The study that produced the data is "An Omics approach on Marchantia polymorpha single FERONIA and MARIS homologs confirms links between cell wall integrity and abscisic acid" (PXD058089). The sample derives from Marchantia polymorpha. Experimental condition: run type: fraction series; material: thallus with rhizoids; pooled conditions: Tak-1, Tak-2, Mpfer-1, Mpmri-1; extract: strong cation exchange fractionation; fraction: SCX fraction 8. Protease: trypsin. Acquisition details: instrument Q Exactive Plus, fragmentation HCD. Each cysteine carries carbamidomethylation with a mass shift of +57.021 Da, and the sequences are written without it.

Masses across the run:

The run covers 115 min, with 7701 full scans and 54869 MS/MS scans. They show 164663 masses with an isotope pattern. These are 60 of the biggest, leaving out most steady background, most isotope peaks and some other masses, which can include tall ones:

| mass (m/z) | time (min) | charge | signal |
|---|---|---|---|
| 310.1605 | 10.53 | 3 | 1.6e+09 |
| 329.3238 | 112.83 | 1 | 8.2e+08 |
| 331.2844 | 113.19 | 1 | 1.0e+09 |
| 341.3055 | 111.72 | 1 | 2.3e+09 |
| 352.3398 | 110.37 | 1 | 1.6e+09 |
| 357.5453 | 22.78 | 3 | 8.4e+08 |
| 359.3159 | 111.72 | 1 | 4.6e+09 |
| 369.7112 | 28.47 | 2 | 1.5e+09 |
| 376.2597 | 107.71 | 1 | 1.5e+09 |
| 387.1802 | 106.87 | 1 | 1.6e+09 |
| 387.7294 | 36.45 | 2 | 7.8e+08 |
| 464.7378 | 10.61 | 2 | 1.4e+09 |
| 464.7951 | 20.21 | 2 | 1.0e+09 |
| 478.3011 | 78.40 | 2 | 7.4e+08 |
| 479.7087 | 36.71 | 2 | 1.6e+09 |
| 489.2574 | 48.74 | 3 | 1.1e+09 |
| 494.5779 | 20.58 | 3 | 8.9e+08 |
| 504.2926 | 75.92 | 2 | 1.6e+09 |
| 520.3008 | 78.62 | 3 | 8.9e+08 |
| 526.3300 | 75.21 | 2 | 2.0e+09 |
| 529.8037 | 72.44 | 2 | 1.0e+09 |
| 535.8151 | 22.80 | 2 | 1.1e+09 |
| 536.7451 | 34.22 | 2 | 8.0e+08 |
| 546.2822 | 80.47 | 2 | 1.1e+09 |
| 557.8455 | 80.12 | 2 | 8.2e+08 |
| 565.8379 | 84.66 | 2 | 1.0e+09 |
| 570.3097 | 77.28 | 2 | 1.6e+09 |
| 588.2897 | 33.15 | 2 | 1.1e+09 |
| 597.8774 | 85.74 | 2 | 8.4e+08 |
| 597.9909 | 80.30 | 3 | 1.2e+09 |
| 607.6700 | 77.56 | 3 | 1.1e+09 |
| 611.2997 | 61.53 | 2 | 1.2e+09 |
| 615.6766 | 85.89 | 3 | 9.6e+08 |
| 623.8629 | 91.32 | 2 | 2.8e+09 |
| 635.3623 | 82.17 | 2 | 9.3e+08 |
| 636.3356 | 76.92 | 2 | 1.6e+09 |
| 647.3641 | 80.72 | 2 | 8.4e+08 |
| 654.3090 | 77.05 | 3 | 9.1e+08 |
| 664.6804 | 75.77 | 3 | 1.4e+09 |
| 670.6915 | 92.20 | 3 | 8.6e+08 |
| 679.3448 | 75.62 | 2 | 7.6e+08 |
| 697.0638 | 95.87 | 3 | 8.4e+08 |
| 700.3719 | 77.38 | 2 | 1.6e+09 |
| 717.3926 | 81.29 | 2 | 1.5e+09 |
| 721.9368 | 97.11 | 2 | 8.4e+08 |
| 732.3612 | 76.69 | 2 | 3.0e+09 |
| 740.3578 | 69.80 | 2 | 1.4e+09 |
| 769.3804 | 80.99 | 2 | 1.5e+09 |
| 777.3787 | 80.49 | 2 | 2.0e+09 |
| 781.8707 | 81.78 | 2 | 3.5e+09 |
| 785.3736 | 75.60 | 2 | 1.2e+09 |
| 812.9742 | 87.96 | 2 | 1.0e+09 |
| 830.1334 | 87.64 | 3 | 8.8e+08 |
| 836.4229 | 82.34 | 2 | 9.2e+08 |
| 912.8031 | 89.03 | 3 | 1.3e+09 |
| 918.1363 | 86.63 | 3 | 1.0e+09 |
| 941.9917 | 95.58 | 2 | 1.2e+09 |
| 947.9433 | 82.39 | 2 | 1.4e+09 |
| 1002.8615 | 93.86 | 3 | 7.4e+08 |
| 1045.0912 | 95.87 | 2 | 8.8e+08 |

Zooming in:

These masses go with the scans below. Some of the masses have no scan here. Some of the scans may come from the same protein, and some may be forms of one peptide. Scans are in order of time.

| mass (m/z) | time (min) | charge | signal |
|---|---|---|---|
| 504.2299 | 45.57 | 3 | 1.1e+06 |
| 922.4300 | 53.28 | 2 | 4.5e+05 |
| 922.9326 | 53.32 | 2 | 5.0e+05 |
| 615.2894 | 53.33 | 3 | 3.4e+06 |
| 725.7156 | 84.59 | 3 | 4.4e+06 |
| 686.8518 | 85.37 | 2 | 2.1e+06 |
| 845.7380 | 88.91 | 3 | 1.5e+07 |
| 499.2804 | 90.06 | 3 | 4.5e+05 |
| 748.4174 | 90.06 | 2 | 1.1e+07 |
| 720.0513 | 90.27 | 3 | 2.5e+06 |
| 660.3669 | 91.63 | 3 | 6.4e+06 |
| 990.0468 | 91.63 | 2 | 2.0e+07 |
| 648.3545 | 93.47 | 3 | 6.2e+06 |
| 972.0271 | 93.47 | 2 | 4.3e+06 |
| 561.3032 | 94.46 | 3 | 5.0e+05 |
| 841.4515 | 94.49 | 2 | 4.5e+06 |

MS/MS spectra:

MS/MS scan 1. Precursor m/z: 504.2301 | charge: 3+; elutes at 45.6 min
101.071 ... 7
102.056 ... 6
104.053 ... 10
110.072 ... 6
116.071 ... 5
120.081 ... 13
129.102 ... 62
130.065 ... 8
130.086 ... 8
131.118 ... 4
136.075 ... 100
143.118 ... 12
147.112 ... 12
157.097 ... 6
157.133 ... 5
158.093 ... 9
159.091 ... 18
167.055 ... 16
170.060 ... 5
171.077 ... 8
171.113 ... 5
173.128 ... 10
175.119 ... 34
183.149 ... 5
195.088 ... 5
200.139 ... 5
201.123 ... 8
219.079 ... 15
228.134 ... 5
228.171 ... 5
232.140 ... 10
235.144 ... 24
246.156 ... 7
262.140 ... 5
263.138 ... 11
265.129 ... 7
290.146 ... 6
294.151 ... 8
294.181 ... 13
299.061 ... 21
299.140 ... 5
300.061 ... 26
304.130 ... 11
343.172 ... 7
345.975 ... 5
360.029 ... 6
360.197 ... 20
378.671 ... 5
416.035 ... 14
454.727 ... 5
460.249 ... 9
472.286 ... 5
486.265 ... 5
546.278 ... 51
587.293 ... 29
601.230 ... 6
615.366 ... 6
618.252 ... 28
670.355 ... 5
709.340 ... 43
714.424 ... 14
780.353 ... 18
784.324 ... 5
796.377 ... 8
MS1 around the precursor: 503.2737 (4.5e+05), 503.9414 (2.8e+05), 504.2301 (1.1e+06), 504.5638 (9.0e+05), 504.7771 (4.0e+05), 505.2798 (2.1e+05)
Annotation:
175.119 → y1 +R
232.140 → y2 +G
360.197 → y3 +Q
546.278 → y4 +W
709.340 → y5 +Y
796.377 → y6 +S
618.252 → b5
158.093 → y1-NH3
343.172 → y3-NH3
265.129 → y4-NH3 2+
601.230 → b5-NH3
784.324 → b7-H2O
219.079 → a2
101.071 → imm. Q
102.056 → imm. E
104.053 → imm. M
136.075 → imm. Y
159.091 → imm. W
Match: DMKENPSYWQGR (prob. 0.99)
Protein: Tryptophan synthase beta chain-like PALP domain-containing protein (Mp_4g02950, A0AAF6B5P7)

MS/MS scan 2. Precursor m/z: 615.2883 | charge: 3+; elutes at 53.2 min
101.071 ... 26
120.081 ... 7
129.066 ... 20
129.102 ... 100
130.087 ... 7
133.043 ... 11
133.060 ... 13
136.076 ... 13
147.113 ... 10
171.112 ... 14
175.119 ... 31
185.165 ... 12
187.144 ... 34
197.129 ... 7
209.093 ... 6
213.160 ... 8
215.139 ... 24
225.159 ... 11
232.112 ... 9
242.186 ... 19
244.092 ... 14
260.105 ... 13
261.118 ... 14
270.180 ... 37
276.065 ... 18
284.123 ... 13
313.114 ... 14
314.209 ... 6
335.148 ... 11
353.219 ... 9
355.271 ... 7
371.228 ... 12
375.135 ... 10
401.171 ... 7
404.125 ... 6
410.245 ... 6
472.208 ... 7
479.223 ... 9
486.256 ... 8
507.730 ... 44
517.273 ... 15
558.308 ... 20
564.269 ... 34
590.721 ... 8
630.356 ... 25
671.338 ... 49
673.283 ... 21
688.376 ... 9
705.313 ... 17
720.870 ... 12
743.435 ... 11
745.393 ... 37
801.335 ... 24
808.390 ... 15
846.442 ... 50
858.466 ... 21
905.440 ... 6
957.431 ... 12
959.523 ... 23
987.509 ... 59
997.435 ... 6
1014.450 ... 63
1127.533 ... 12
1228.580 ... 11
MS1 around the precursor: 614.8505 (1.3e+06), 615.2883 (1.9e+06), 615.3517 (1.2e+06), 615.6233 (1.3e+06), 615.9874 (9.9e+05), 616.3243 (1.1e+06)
Annotation:
175.119 → y1 +R
335.148 → y2 +C
472.208 → y3 +H
673.283 → y5 +SN
801.335 → y6 +Q
401.171 → y6 2+
957.431 → y8 +GV
479.223 → y8 2+
1014.450 → y9 +G
507.730 → y9 2+
1127.533 → y10 +I
564.269 → y10 2+
1228.580 → y11 +T
671.338 → y12 2+ +I
720.870 → y13 2+ +V
129.066 → b2 +GA
244.092 → b3 +D
404.125 → b4 +C
997.435 → y9-NH3
101.071 → a2
314.209 → int VIT
375.135 → int DCV
133.043 → imm. C(cam)
Match: GADCVITIGGVQSNHCR (prob. 0.99)
Protein: Tryptophan synthase beta chain-like PALP domain-containing protein (Mp_4g02950, A0AAF6B5P7)

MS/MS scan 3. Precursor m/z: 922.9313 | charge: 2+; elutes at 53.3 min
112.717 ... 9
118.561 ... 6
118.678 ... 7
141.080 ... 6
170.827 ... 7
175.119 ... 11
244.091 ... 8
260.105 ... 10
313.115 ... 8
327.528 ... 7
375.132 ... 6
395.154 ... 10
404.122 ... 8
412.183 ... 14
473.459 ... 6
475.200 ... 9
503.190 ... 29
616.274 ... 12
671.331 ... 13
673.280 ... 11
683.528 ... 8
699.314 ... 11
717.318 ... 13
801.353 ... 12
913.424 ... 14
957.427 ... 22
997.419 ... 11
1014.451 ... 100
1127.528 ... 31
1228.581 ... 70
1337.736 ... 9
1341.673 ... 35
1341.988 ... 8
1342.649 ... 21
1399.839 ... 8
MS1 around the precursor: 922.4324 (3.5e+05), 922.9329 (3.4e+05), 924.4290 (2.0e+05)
Annotation:
175.119 → y1 +R
673.280 → y5
957.427 → y8 +GVQ
1014.451 → y9 +G
1127.528 → y10 +I
1228.581 → y11 +T
1341.673 → y12 +I
671.331 → y12 2+
244.091 → b3 +GAD
404.122 → b4 +C
503.190 → b5 +V
616.274 → b6 +I
717.318 → b7 +T
997.419 → y9-NH3
699.314 → b7-H2O
913.424 → precursor-H2O 2+
260.105 → int CV
375.132 → int DCV
Match: GADCVITIGGVQSNHCR at M+1 (prob. 0.99)
Protein: Tryptophan synthase beta chain-like PALP domain-containing protein (Mp_4g02950, A0AAF6B5P7)

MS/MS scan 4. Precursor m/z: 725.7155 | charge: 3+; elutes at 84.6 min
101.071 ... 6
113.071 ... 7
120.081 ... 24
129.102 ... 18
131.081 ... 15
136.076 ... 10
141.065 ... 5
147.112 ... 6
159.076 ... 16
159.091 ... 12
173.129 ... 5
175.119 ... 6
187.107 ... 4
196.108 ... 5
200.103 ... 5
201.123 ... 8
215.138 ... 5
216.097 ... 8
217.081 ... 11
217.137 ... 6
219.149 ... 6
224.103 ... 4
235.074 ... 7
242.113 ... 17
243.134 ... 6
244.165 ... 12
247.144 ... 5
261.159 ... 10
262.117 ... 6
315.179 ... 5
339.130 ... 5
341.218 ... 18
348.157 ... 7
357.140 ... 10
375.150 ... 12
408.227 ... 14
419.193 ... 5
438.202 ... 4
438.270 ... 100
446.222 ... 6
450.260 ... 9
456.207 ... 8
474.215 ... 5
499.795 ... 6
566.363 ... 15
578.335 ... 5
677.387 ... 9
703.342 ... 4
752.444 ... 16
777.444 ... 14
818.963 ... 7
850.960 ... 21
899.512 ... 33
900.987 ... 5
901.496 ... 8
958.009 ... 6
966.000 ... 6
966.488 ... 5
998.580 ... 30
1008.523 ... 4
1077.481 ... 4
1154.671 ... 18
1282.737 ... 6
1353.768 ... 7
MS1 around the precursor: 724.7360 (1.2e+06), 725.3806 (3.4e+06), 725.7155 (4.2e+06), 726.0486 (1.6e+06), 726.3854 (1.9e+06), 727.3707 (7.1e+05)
Annotation:
147.112 → y1 +K
244.165 → y2 +P
341.218 → y3 +P
438.270 → y4 +P
566.363 → y5 +K
752.444 → y6 +W
899.512 → y7 +F
450.260 → y7 2+
998.580 → y8 +V
499.795 → y8 2+
1154.671 → y10 +GV
1282.737 → y11 +Q
1353.768 → y12 +A
677.387 → y12 2+
777.444 → y14 2+ +SL
850.960 → y15 2+ +M(+15.99)
958.009 → y17 2+ +DV
1008.523 → y18 2+ +T
159.076 → b2 +GT
375.150 → b4 +TD
474.215 → b5 +V
1077.481 → b11
129.102 → y1-H2O
818.963 → y15-CH4SO 2+
141.065 → b2-H2O
242.113 → b3-H2O
357.140 → b4-H2O
456.207 → b5-H2O
131.081 → a2
446.222 → a5
173.129 → int SL-CO
200.103 → int AQ
201.123 → int SL
217.081 → int TD
219.149 → int VF-CO
235.074 → int M(+15.99)S
247.144 → int VF
315.179 → int WK
348.157 → int M(+15.99)SL
419.193 → int M(+15.99)SLA
101.071 → imm. Q
120.081 → imm. F
159.091 → imm. W
Match: GTTDVM(+15.99)SLAQGVVFWKPPPK at M+1 (prob. 0.99)
Protein: Aminotransferase class I/classII large domain-containing protein (AXG93_1508s1070, A0A176WCJ0)

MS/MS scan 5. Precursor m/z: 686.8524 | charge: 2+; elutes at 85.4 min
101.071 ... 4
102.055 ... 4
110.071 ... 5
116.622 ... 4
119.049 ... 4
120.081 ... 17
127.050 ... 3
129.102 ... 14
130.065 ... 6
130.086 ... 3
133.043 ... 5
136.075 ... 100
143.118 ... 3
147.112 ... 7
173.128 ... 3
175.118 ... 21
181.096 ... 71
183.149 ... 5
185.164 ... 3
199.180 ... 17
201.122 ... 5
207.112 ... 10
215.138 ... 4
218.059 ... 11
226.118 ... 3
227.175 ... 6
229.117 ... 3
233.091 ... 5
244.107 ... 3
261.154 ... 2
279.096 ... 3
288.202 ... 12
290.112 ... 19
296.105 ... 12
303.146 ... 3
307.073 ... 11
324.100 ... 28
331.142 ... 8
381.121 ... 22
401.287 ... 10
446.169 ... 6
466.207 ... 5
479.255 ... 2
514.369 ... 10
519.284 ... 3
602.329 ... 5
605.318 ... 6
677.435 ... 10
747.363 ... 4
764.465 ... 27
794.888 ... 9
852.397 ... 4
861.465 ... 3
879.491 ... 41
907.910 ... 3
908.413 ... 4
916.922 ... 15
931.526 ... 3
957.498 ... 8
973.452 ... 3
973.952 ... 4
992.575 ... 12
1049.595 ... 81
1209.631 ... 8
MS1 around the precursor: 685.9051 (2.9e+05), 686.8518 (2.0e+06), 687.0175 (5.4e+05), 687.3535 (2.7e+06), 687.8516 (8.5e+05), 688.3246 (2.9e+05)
Annotation:
175.118 → y1 +R
288.202 → y2 +L
401.287 → y3 +I
514.369 → y4 +L
677.435 → y5 +Y
764.465 → y6 +S
879.491 → y7 +D
992.575 → y8 +L
1049.595 → y9 +G
1209.631 → y10 +C
605.318 → y10 2+
324.100 → b2 +YC
381.121 → b3 +G
296.105 → a2
199.180 → int LI-CO
201.122 → int LD-CO
218.059 → int CG
227.175 → int LI
229.117 → int LD
331.142 → int CGL
446.169 → int CGLD
133.043 → imm. C(cam)
136.075 → imm. Y
Match: YCGLDSYLILR (prob. 0.99)
Protein: Tryptophan synthase beta chain-like PALP domain-containing protein (Mp_4g02950, A0AAF6B5P7)

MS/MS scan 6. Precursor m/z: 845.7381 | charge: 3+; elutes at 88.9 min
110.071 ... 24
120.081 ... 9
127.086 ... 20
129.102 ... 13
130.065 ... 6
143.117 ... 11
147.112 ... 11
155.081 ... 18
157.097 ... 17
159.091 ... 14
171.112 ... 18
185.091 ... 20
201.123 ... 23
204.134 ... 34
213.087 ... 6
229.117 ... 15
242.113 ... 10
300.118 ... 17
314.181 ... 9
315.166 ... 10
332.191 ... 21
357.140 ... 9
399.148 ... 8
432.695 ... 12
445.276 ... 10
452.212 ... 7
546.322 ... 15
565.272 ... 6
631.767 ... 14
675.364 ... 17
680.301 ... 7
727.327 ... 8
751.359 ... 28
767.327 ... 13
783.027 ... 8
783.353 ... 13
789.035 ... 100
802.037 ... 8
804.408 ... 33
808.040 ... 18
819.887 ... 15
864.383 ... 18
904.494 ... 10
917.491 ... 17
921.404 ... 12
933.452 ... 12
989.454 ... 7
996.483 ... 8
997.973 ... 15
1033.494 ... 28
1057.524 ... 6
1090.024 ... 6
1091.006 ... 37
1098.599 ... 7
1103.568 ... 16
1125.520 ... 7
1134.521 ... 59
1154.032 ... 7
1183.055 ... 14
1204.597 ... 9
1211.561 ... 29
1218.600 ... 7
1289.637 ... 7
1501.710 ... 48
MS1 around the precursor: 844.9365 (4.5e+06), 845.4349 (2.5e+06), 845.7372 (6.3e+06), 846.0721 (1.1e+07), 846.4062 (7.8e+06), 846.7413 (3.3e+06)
Annotation:
147.112 → y1 +K
204.134 → y2 +G
332.191 → y3 +Q
445.276 → y4 +L
546.322 → y5 +T
675.364 → y6 +E
804.408 → y7 +E
917.491 → y8 +L
1103.568 → y9 +W
1218.600 → y10 +D
1289.637 → y11 +A
1501.710 → y13 +PD
751.359 → y13 2+
819.887 → y14 2+ +H
933.452 → y16 2+ +NL
997.973 → y17 2+ +E
1033.494 → y18 2+ +A
1091.006 → y19 2+ +D
1134.521 → y20 2+ +S
1183.055 → y21 2+ +P
789.035 → y21 3+
1211.561 → y22 2+ +G
808.040 → y22 3+
171.112 → b2 +LG
129.102 → y1-H2O
314.181 → y3-H2O
315.166 → y3-NH3
989.454 → y17-NH3 2+
1125.520 → y20-H2O 2+
452.212 → b5-H2O
143.117 → a2
127.086 → int GP-CO
155.081 → int GP
157.097 → int PS-CO
185.091 → int PS
213.087 → int PD
242.113 → int GPS
300.118 → int PSD
357.140 → int GPSD
399.148 → int PDAD
110.071 → imm. H
159.091 → imm. W
Match: LGPSDAENLHPDADWLEETLQGK (prob. 0.99)
Protein: Aminotransferase class I/classII large domain-containing protein (AXG93_1508s1070, A0A176WCJ0)

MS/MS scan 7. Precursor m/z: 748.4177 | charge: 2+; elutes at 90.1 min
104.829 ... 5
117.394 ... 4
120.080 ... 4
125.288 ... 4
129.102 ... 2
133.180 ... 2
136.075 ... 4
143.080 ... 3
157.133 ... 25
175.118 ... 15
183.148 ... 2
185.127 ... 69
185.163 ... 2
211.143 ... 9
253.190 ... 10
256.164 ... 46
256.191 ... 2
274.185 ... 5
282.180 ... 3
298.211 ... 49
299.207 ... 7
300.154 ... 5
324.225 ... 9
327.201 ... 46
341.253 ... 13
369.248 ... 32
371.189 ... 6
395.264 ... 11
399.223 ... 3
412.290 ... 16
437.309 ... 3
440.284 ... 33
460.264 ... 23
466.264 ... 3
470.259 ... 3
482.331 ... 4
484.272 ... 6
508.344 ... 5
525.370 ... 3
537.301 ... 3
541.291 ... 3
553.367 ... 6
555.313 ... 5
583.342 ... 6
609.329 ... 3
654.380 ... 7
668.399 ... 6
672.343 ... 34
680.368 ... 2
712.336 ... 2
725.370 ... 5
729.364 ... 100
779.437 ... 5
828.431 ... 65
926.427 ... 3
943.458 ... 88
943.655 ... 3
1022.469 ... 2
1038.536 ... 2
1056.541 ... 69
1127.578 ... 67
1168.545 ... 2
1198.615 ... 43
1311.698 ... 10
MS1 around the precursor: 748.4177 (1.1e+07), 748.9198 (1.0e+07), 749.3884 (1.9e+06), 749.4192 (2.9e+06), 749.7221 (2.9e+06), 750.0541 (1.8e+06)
Annotation:
175.118 → y1 +R
274.185 → y2 +V
460.264 → y3 +W
672.343 → y5 +PD
729.364 → y6 +G
828.431 → y7 +V
943.458 → y8 +D
1056.541 → y9 +L
1127.578 → y10 +A
1198.615 → y11 +A
1311.698 → y12 +L
185.127 → b2 +LA
298.211 → b3 +L
369.248 → b4 +A
440.284 → b5 +A
553.367 → b6 +L
668.399 → b7 +D
712.336 → y6-NH3
926.427 → y8-NH3
1038.536 → y9-H2O
157.133 → a2
341.253 → a4
412.290 → a5
525.370 → a6
143.080 → int AA
256.164 → int ALA
300.154 → int ALD
327.201 → int ALAA
371.189 → int AALD
399.223 → int ALDV
Match: LALAALDVGPDWVR (prob. 0.99)
Protein: Aminotransferase class I/classII large domain-containing protein (AXG93_1508s1070, A0A176WCJ0)

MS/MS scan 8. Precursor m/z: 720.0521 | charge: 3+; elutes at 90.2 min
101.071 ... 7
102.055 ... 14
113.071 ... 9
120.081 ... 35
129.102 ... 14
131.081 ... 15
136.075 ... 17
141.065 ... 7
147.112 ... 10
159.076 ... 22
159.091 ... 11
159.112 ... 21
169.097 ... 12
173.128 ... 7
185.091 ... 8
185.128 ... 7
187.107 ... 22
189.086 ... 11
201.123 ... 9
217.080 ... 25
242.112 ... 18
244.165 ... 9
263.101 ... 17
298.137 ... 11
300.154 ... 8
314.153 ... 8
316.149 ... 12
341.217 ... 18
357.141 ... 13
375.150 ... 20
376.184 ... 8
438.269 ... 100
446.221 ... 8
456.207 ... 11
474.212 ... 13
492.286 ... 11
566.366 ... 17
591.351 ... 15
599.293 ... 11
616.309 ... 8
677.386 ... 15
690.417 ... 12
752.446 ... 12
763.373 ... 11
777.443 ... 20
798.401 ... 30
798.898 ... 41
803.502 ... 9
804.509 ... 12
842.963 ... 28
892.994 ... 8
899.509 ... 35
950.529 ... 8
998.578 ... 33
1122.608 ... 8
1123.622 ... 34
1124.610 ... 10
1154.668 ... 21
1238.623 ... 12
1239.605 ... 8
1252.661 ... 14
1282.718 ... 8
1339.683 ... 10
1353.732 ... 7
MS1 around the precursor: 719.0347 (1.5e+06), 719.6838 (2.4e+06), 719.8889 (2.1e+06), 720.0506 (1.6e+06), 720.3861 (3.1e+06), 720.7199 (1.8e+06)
Annotation:
147.112 → y1 +K
244.165 → y2 +P
341.217 → y3 +P
438.269 → y4 +P
566.366 → y5 +K
752.446 → y6 +W
899.509 → y7 +F
998.578 → y8 +V
1154.668 → y10 +GV
1282.718 → y11 +Q
677.386 → y12 2+ +A
777.443 → y14 2+ +SL
842.963 → y15 2+ +M
159.076 → b2 +GT
375.150 → b4 +TD
129.102 → y1-H2O
141.065 → b2-H2O
242.112 → b3-H2O
357.141 → b4-H2O
456.207 → b5-H2O
131.081 → a2
173.128 → int SL-CO
185.128 → int LA
189.086 → int TD-CO
201.123 → int SL
217.080 → int TD
298.137 → int TDV-H2O
316.149 → int TDV
101.071 → imm. Q
120.081 → imm. F
159.091 → imm. W
Match: GTTDVMSLAQGVVFWKPPPK (prob. 0.99)
Protein: Aminotransferase class I/classII large domain-containing protein (AXG93_1508s1070, A0A176WCJ0)

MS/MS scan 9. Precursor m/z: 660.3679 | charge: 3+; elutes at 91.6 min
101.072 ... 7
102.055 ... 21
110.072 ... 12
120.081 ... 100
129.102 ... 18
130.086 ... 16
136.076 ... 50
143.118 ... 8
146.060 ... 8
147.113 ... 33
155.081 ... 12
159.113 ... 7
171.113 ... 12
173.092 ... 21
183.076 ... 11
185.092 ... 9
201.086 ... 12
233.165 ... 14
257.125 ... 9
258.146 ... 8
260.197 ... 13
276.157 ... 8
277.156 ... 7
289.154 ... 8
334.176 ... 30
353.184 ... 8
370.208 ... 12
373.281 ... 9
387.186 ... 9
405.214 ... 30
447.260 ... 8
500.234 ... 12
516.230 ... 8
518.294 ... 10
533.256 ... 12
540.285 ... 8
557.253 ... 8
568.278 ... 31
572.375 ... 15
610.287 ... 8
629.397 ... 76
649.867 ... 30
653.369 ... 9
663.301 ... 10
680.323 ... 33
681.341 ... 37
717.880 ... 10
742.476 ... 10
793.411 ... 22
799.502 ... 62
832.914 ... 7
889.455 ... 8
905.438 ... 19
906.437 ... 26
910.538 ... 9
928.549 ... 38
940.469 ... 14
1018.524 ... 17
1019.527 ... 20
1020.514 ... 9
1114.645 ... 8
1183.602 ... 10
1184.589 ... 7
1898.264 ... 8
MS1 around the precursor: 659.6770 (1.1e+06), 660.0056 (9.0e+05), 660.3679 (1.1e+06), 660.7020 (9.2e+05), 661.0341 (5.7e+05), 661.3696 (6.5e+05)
Annotation:
147.113 → y1 +K
260.197 → y2 +L
373.281 → y3 +L
572.375 → y5 +AQ
629.397 → y6 +G
742.476 → y7 +L
799.502 → y8 +G
928.549 → y9 +E
1114.645 → y11 +SV
649.867 → y13 2+ +PS
171.113 → b2 +IG
334.176 → b3 +Y
447.260 → b4 +I
518.294 → b5 +A
129.102 → y1-H2O
130.086 → y1-NH3
910.538 → y9-H2O
143.118 → a2
257.125 → int GAQ
370.208 → int LGAQ
405.214 → int GYIA
500.234 → int PSSVE
557.253 → int PSSVEG
101.072 → imm. Q
102.055 → imm. E
136.076 → imm. Y
Match: IGYIAYPSSVEGLGAQLLK (prob. 0.99)
Protein: Aminotransferase class I/classII large domain-containing protein (AXG93_1508s1070, A0A176WCJ0)
Looks chimeric with: EAITEHIELFLFQEEK/3 at m/z 659.34, with b2 201.086, y2 276.157, y4 533.256, y5 680.323, y6 793.411, b10 1183.602

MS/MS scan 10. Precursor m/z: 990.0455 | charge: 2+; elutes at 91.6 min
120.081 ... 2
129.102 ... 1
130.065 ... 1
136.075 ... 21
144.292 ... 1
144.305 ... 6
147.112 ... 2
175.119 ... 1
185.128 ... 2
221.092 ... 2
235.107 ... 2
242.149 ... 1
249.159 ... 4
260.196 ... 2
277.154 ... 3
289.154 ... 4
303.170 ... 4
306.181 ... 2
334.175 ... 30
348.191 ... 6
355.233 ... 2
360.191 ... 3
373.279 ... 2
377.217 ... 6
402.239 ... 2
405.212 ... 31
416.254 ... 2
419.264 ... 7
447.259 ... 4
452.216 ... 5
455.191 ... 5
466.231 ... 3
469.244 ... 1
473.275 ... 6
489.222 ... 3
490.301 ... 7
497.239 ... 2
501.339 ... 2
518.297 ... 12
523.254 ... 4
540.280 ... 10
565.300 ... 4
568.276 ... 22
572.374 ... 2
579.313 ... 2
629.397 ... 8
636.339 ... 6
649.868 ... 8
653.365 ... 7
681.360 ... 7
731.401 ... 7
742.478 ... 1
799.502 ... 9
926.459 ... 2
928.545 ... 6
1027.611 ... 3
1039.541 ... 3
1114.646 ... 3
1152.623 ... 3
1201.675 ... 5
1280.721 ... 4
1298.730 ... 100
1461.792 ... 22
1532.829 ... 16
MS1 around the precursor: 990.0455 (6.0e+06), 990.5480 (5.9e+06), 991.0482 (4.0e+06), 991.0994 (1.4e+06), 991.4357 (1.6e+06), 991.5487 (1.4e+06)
Same neutral mass as scan 9, in a different charge state and at about the same time. The peaks in common include scan 9's y3, y5, y6, y7, y8, y9, y11 and y13 2+.
Annotation:
147.112 → y1 +K
260.196 → y2 +L
373.279 → y3 +L
501.339 → y4 +Q
572.374 → y5 +A
629.397 → y6 +G
742.478 → y7 +L
799.502 → y8 +G
928.545 → y9 +E
1027.611 → y10 +V
1114.646 → y11 +S
1201.675 → y12 +S
1298.730 → y13 +P
649.868 → y13 2+
1461.792 → y14 +Y
731.401 → y14 2+
1532.829 → y15 +A
334.175 → b3 +IGY
447.259 → b4 +I
518.297 → b5 +A
681.360 → b6 +Y
129.102 → y1-H2O
1280.721 → y13-H2O
306.181 → a3
419.264 → a4
490.301 → a5
653.365 → a6
185.128 → int IA
221.092 → int GY
235.107 → int AY
242.149 → int QL
249.159 → int YI-CO
277.154 → int YI
348.191 → int YIA
355.233 → int QLL
405.212 → int GYIA
136.075 → imm. Y
Match: IGYIAYPSSVEGLGAQLLK (prob. 0.99)
Protein: Aminotransferase class I/classII large domain-containing protein (AXG93_1508s1070, A0A176WCJ0)

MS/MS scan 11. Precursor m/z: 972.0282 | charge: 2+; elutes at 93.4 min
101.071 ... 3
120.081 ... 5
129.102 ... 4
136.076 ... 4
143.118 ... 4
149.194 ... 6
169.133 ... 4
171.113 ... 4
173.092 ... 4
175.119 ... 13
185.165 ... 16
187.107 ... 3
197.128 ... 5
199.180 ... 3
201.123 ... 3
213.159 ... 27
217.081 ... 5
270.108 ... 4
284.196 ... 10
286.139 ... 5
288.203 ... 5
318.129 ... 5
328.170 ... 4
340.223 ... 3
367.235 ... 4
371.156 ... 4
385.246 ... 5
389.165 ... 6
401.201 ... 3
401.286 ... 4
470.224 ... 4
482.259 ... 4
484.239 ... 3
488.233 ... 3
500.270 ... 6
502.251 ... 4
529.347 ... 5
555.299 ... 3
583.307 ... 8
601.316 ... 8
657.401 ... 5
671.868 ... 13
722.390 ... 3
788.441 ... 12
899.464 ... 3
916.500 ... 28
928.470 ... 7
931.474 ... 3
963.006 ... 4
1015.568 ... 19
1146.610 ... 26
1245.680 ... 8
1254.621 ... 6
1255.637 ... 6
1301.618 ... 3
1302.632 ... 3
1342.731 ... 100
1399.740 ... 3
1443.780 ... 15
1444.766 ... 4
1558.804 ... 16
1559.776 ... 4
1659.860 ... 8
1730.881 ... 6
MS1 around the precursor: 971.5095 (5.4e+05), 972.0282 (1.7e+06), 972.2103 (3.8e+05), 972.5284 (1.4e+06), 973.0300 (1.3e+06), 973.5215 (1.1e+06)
Annotation:
175.119 → y1 +R
288.203 → y2 +L
401.286 → y3 +L
529.347 → y4 +Q
657.401 → y5 +Q
788.441 → y6 +M
916.500 → y7 +Q
1015.568 → y8 +V
1146.610 → y9 +M
1245.680 → y10 +V
1342.731 → y11 +P
671.868 → y11 2+
1443.780 → y12 +T
722.390 → y12 2+
1558.804 → y13 +D
1659.860 → y14 +T
1730.881 → y15 +A
213.159 → b2 +VL
284.196 → b3 +A
385.246 → b4 +T
500.270 → b5 +D
601.316 → b6 +T
928.470 → b9 +PVM
367.235 → b4-H2O
482.259 → b5-H2O
583.307 → b6-H2O
185.165 → a2
169.133 → int PV-CO
173.092 → int AT
197.128 → int PV
217.081 → int TD
318.129 → int TDT
328.170 → int PVM
389.165 → int ATDT
401.201 → int LATD
101.071 → imm. Q
Match: VLATDTPVMVQMQQLLR (prob. 0.99)
Protein: Aminotransferase class I/classII large domain-containing protein (AXG93_1508s1070, A0A176WCJ0)

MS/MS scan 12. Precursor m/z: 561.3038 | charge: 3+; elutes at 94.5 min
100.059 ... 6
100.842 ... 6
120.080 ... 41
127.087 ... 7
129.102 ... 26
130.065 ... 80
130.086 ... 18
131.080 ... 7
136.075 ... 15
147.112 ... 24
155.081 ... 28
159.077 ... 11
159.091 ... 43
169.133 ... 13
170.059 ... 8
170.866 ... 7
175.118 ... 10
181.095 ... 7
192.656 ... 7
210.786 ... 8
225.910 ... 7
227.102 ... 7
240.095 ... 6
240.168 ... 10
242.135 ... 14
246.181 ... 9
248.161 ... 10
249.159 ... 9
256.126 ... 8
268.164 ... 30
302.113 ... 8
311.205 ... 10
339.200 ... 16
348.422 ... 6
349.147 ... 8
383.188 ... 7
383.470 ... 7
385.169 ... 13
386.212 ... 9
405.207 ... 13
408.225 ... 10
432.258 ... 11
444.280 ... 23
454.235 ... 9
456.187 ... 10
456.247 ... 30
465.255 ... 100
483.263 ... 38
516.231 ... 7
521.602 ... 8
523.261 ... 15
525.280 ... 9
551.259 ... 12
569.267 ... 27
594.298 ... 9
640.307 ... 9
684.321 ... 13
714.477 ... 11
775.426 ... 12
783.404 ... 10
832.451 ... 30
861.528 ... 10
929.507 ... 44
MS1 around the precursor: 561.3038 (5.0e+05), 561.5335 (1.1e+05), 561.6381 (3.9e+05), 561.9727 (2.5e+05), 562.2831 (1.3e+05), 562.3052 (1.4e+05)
Annotation:
147.112 → y1 +K
246.181 → y2 +V
432.258 → y3 +W
775.426 → y6 +TEL
832.451 → y7 +G
929.507 → y8 +P
465.255 → y8 2+
302.113 → b2 +WD
569.267 → b5 +LPG
129.102 → y1-H2O
130.086 → y1-NH3
456.247 → y8-H2O 2+
551.259 → b5-H2O
256.126 → int PGT
268.164 → int LPG
339.200 → int PGLA
383.188 → int DLPG
385.169 → int PGTE
159.091 → imm. W
Match: WDLPGLAPGTELWVK (prob. 0.99)
Protein: Tryptophan synthase beta chain-like PALP domain-containing protein (Mp_4g02950, A0AAF6B5P7)

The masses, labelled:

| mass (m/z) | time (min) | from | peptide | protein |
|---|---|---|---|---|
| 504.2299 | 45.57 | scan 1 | DMKENPSYWQGR | Tryptophan synthase beta chain-like PALP domain-containing protein (A0AAF6B5P7) |
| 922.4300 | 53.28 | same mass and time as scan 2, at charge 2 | GADCVITIGGVQSNHCR | Tryptophan synthase beta chain-like PALP domain-containing protein (A0AAF6B5P7) |
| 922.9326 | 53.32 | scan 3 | GADCVITIGGVQSNHCR at M+1 | Tryptophan synthase beta chain-like PALP domain-containing protein (A0AAF6B5P7) |
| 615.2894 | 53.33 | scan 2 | GADCVITIGGVQSNHCR | Tryptophan synthase beta chain-like PALP domain-containing protein (A0AAF6B5P7) |
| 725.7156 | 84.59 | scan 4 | GTTDVM(+15.99)SLAQGVVFWKPPPK at M+1 | Aminotransferase class I/classII large domain-containing protein (A0A176WCJ0) |
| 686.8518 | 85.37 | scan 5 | YCGLDSYLILR | Tryptophan synthase beta chain-like PALP domain-containing protein (A0AAF6B5P7) |
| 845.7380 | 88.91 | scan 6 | LGPSDAENLHPDADWLEETLQGK | Aminotransferase class I/classII large domain-containing protein (A0A176WCJ0) |
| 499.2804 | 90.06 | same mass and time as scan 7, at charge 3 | LALAALDVGPDWVR | Aminotransferase class I/classII large domain-containing protein (A0A176WCJ0) |
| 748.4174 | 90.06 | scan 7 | LALAALDVGPDWVR | Aminotransferase class I/classII large domain-containing protein (A0A176WCJ0) |
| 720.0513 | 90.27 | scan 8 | GTTDVMSLAQGVVFWKPPPK | Aminotransferase class I/classII large domain-containing protein (A0A176WCJ0) |
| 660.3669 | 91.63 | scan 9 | IGYIAYPSSVEGLGAQLLK | Aminotransferase class I/classII large domain-containing protein (A0A176WCJ0) |
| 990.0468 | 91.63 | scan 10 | IGYIAYPSSVEGLGAQLLK | Aminotransferase class I/classII large domain-containing protein (A0A176WCJ0) |
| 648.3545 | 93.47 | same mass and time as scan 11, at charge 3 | VLATDTPVMVQMQQLLR | Aminotransferase class I/classII large domain-containing protein (A0A176WCJ0) |
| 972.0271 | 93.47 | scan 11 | VLATDTPVMVQMQQLLR | Aminotransferase class I/classII large domain-containing protein (A0A176WCJ0) |
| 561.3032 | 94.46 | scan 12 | WDLPGLAPGTELWVK | Tryptophan synthase beta chain-like PALP domain-containing protein (A0AAF6B5P7) |
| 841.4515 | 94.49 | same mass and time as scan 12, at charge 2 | WDLPGLAPGTELWVK | Tryptophan synthase beta chain-like PALP domain-containing protein (A0AAF6B5P7) |

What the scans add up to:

- Scans 1, 2, 3, 5 and 12: 4 peptides of Tryptophan synthase beta chain-like PALP domain-containing protein (Mp_4g02950, A0AAF6B5P7). These scans cover residues 156-170, 198-214, 222-232 and 436-447 of its 481 residues.
- Scans 4, 6, 7, 8, 9, 10 and 11: 5 peptides of Aminotransferase class I/classII large domain-containing protein (AXG93_1508s1070, A0A176WCJ0). These scans cover residues 64-100, 193-215, 297-315 and 331-344 of its 455 residues.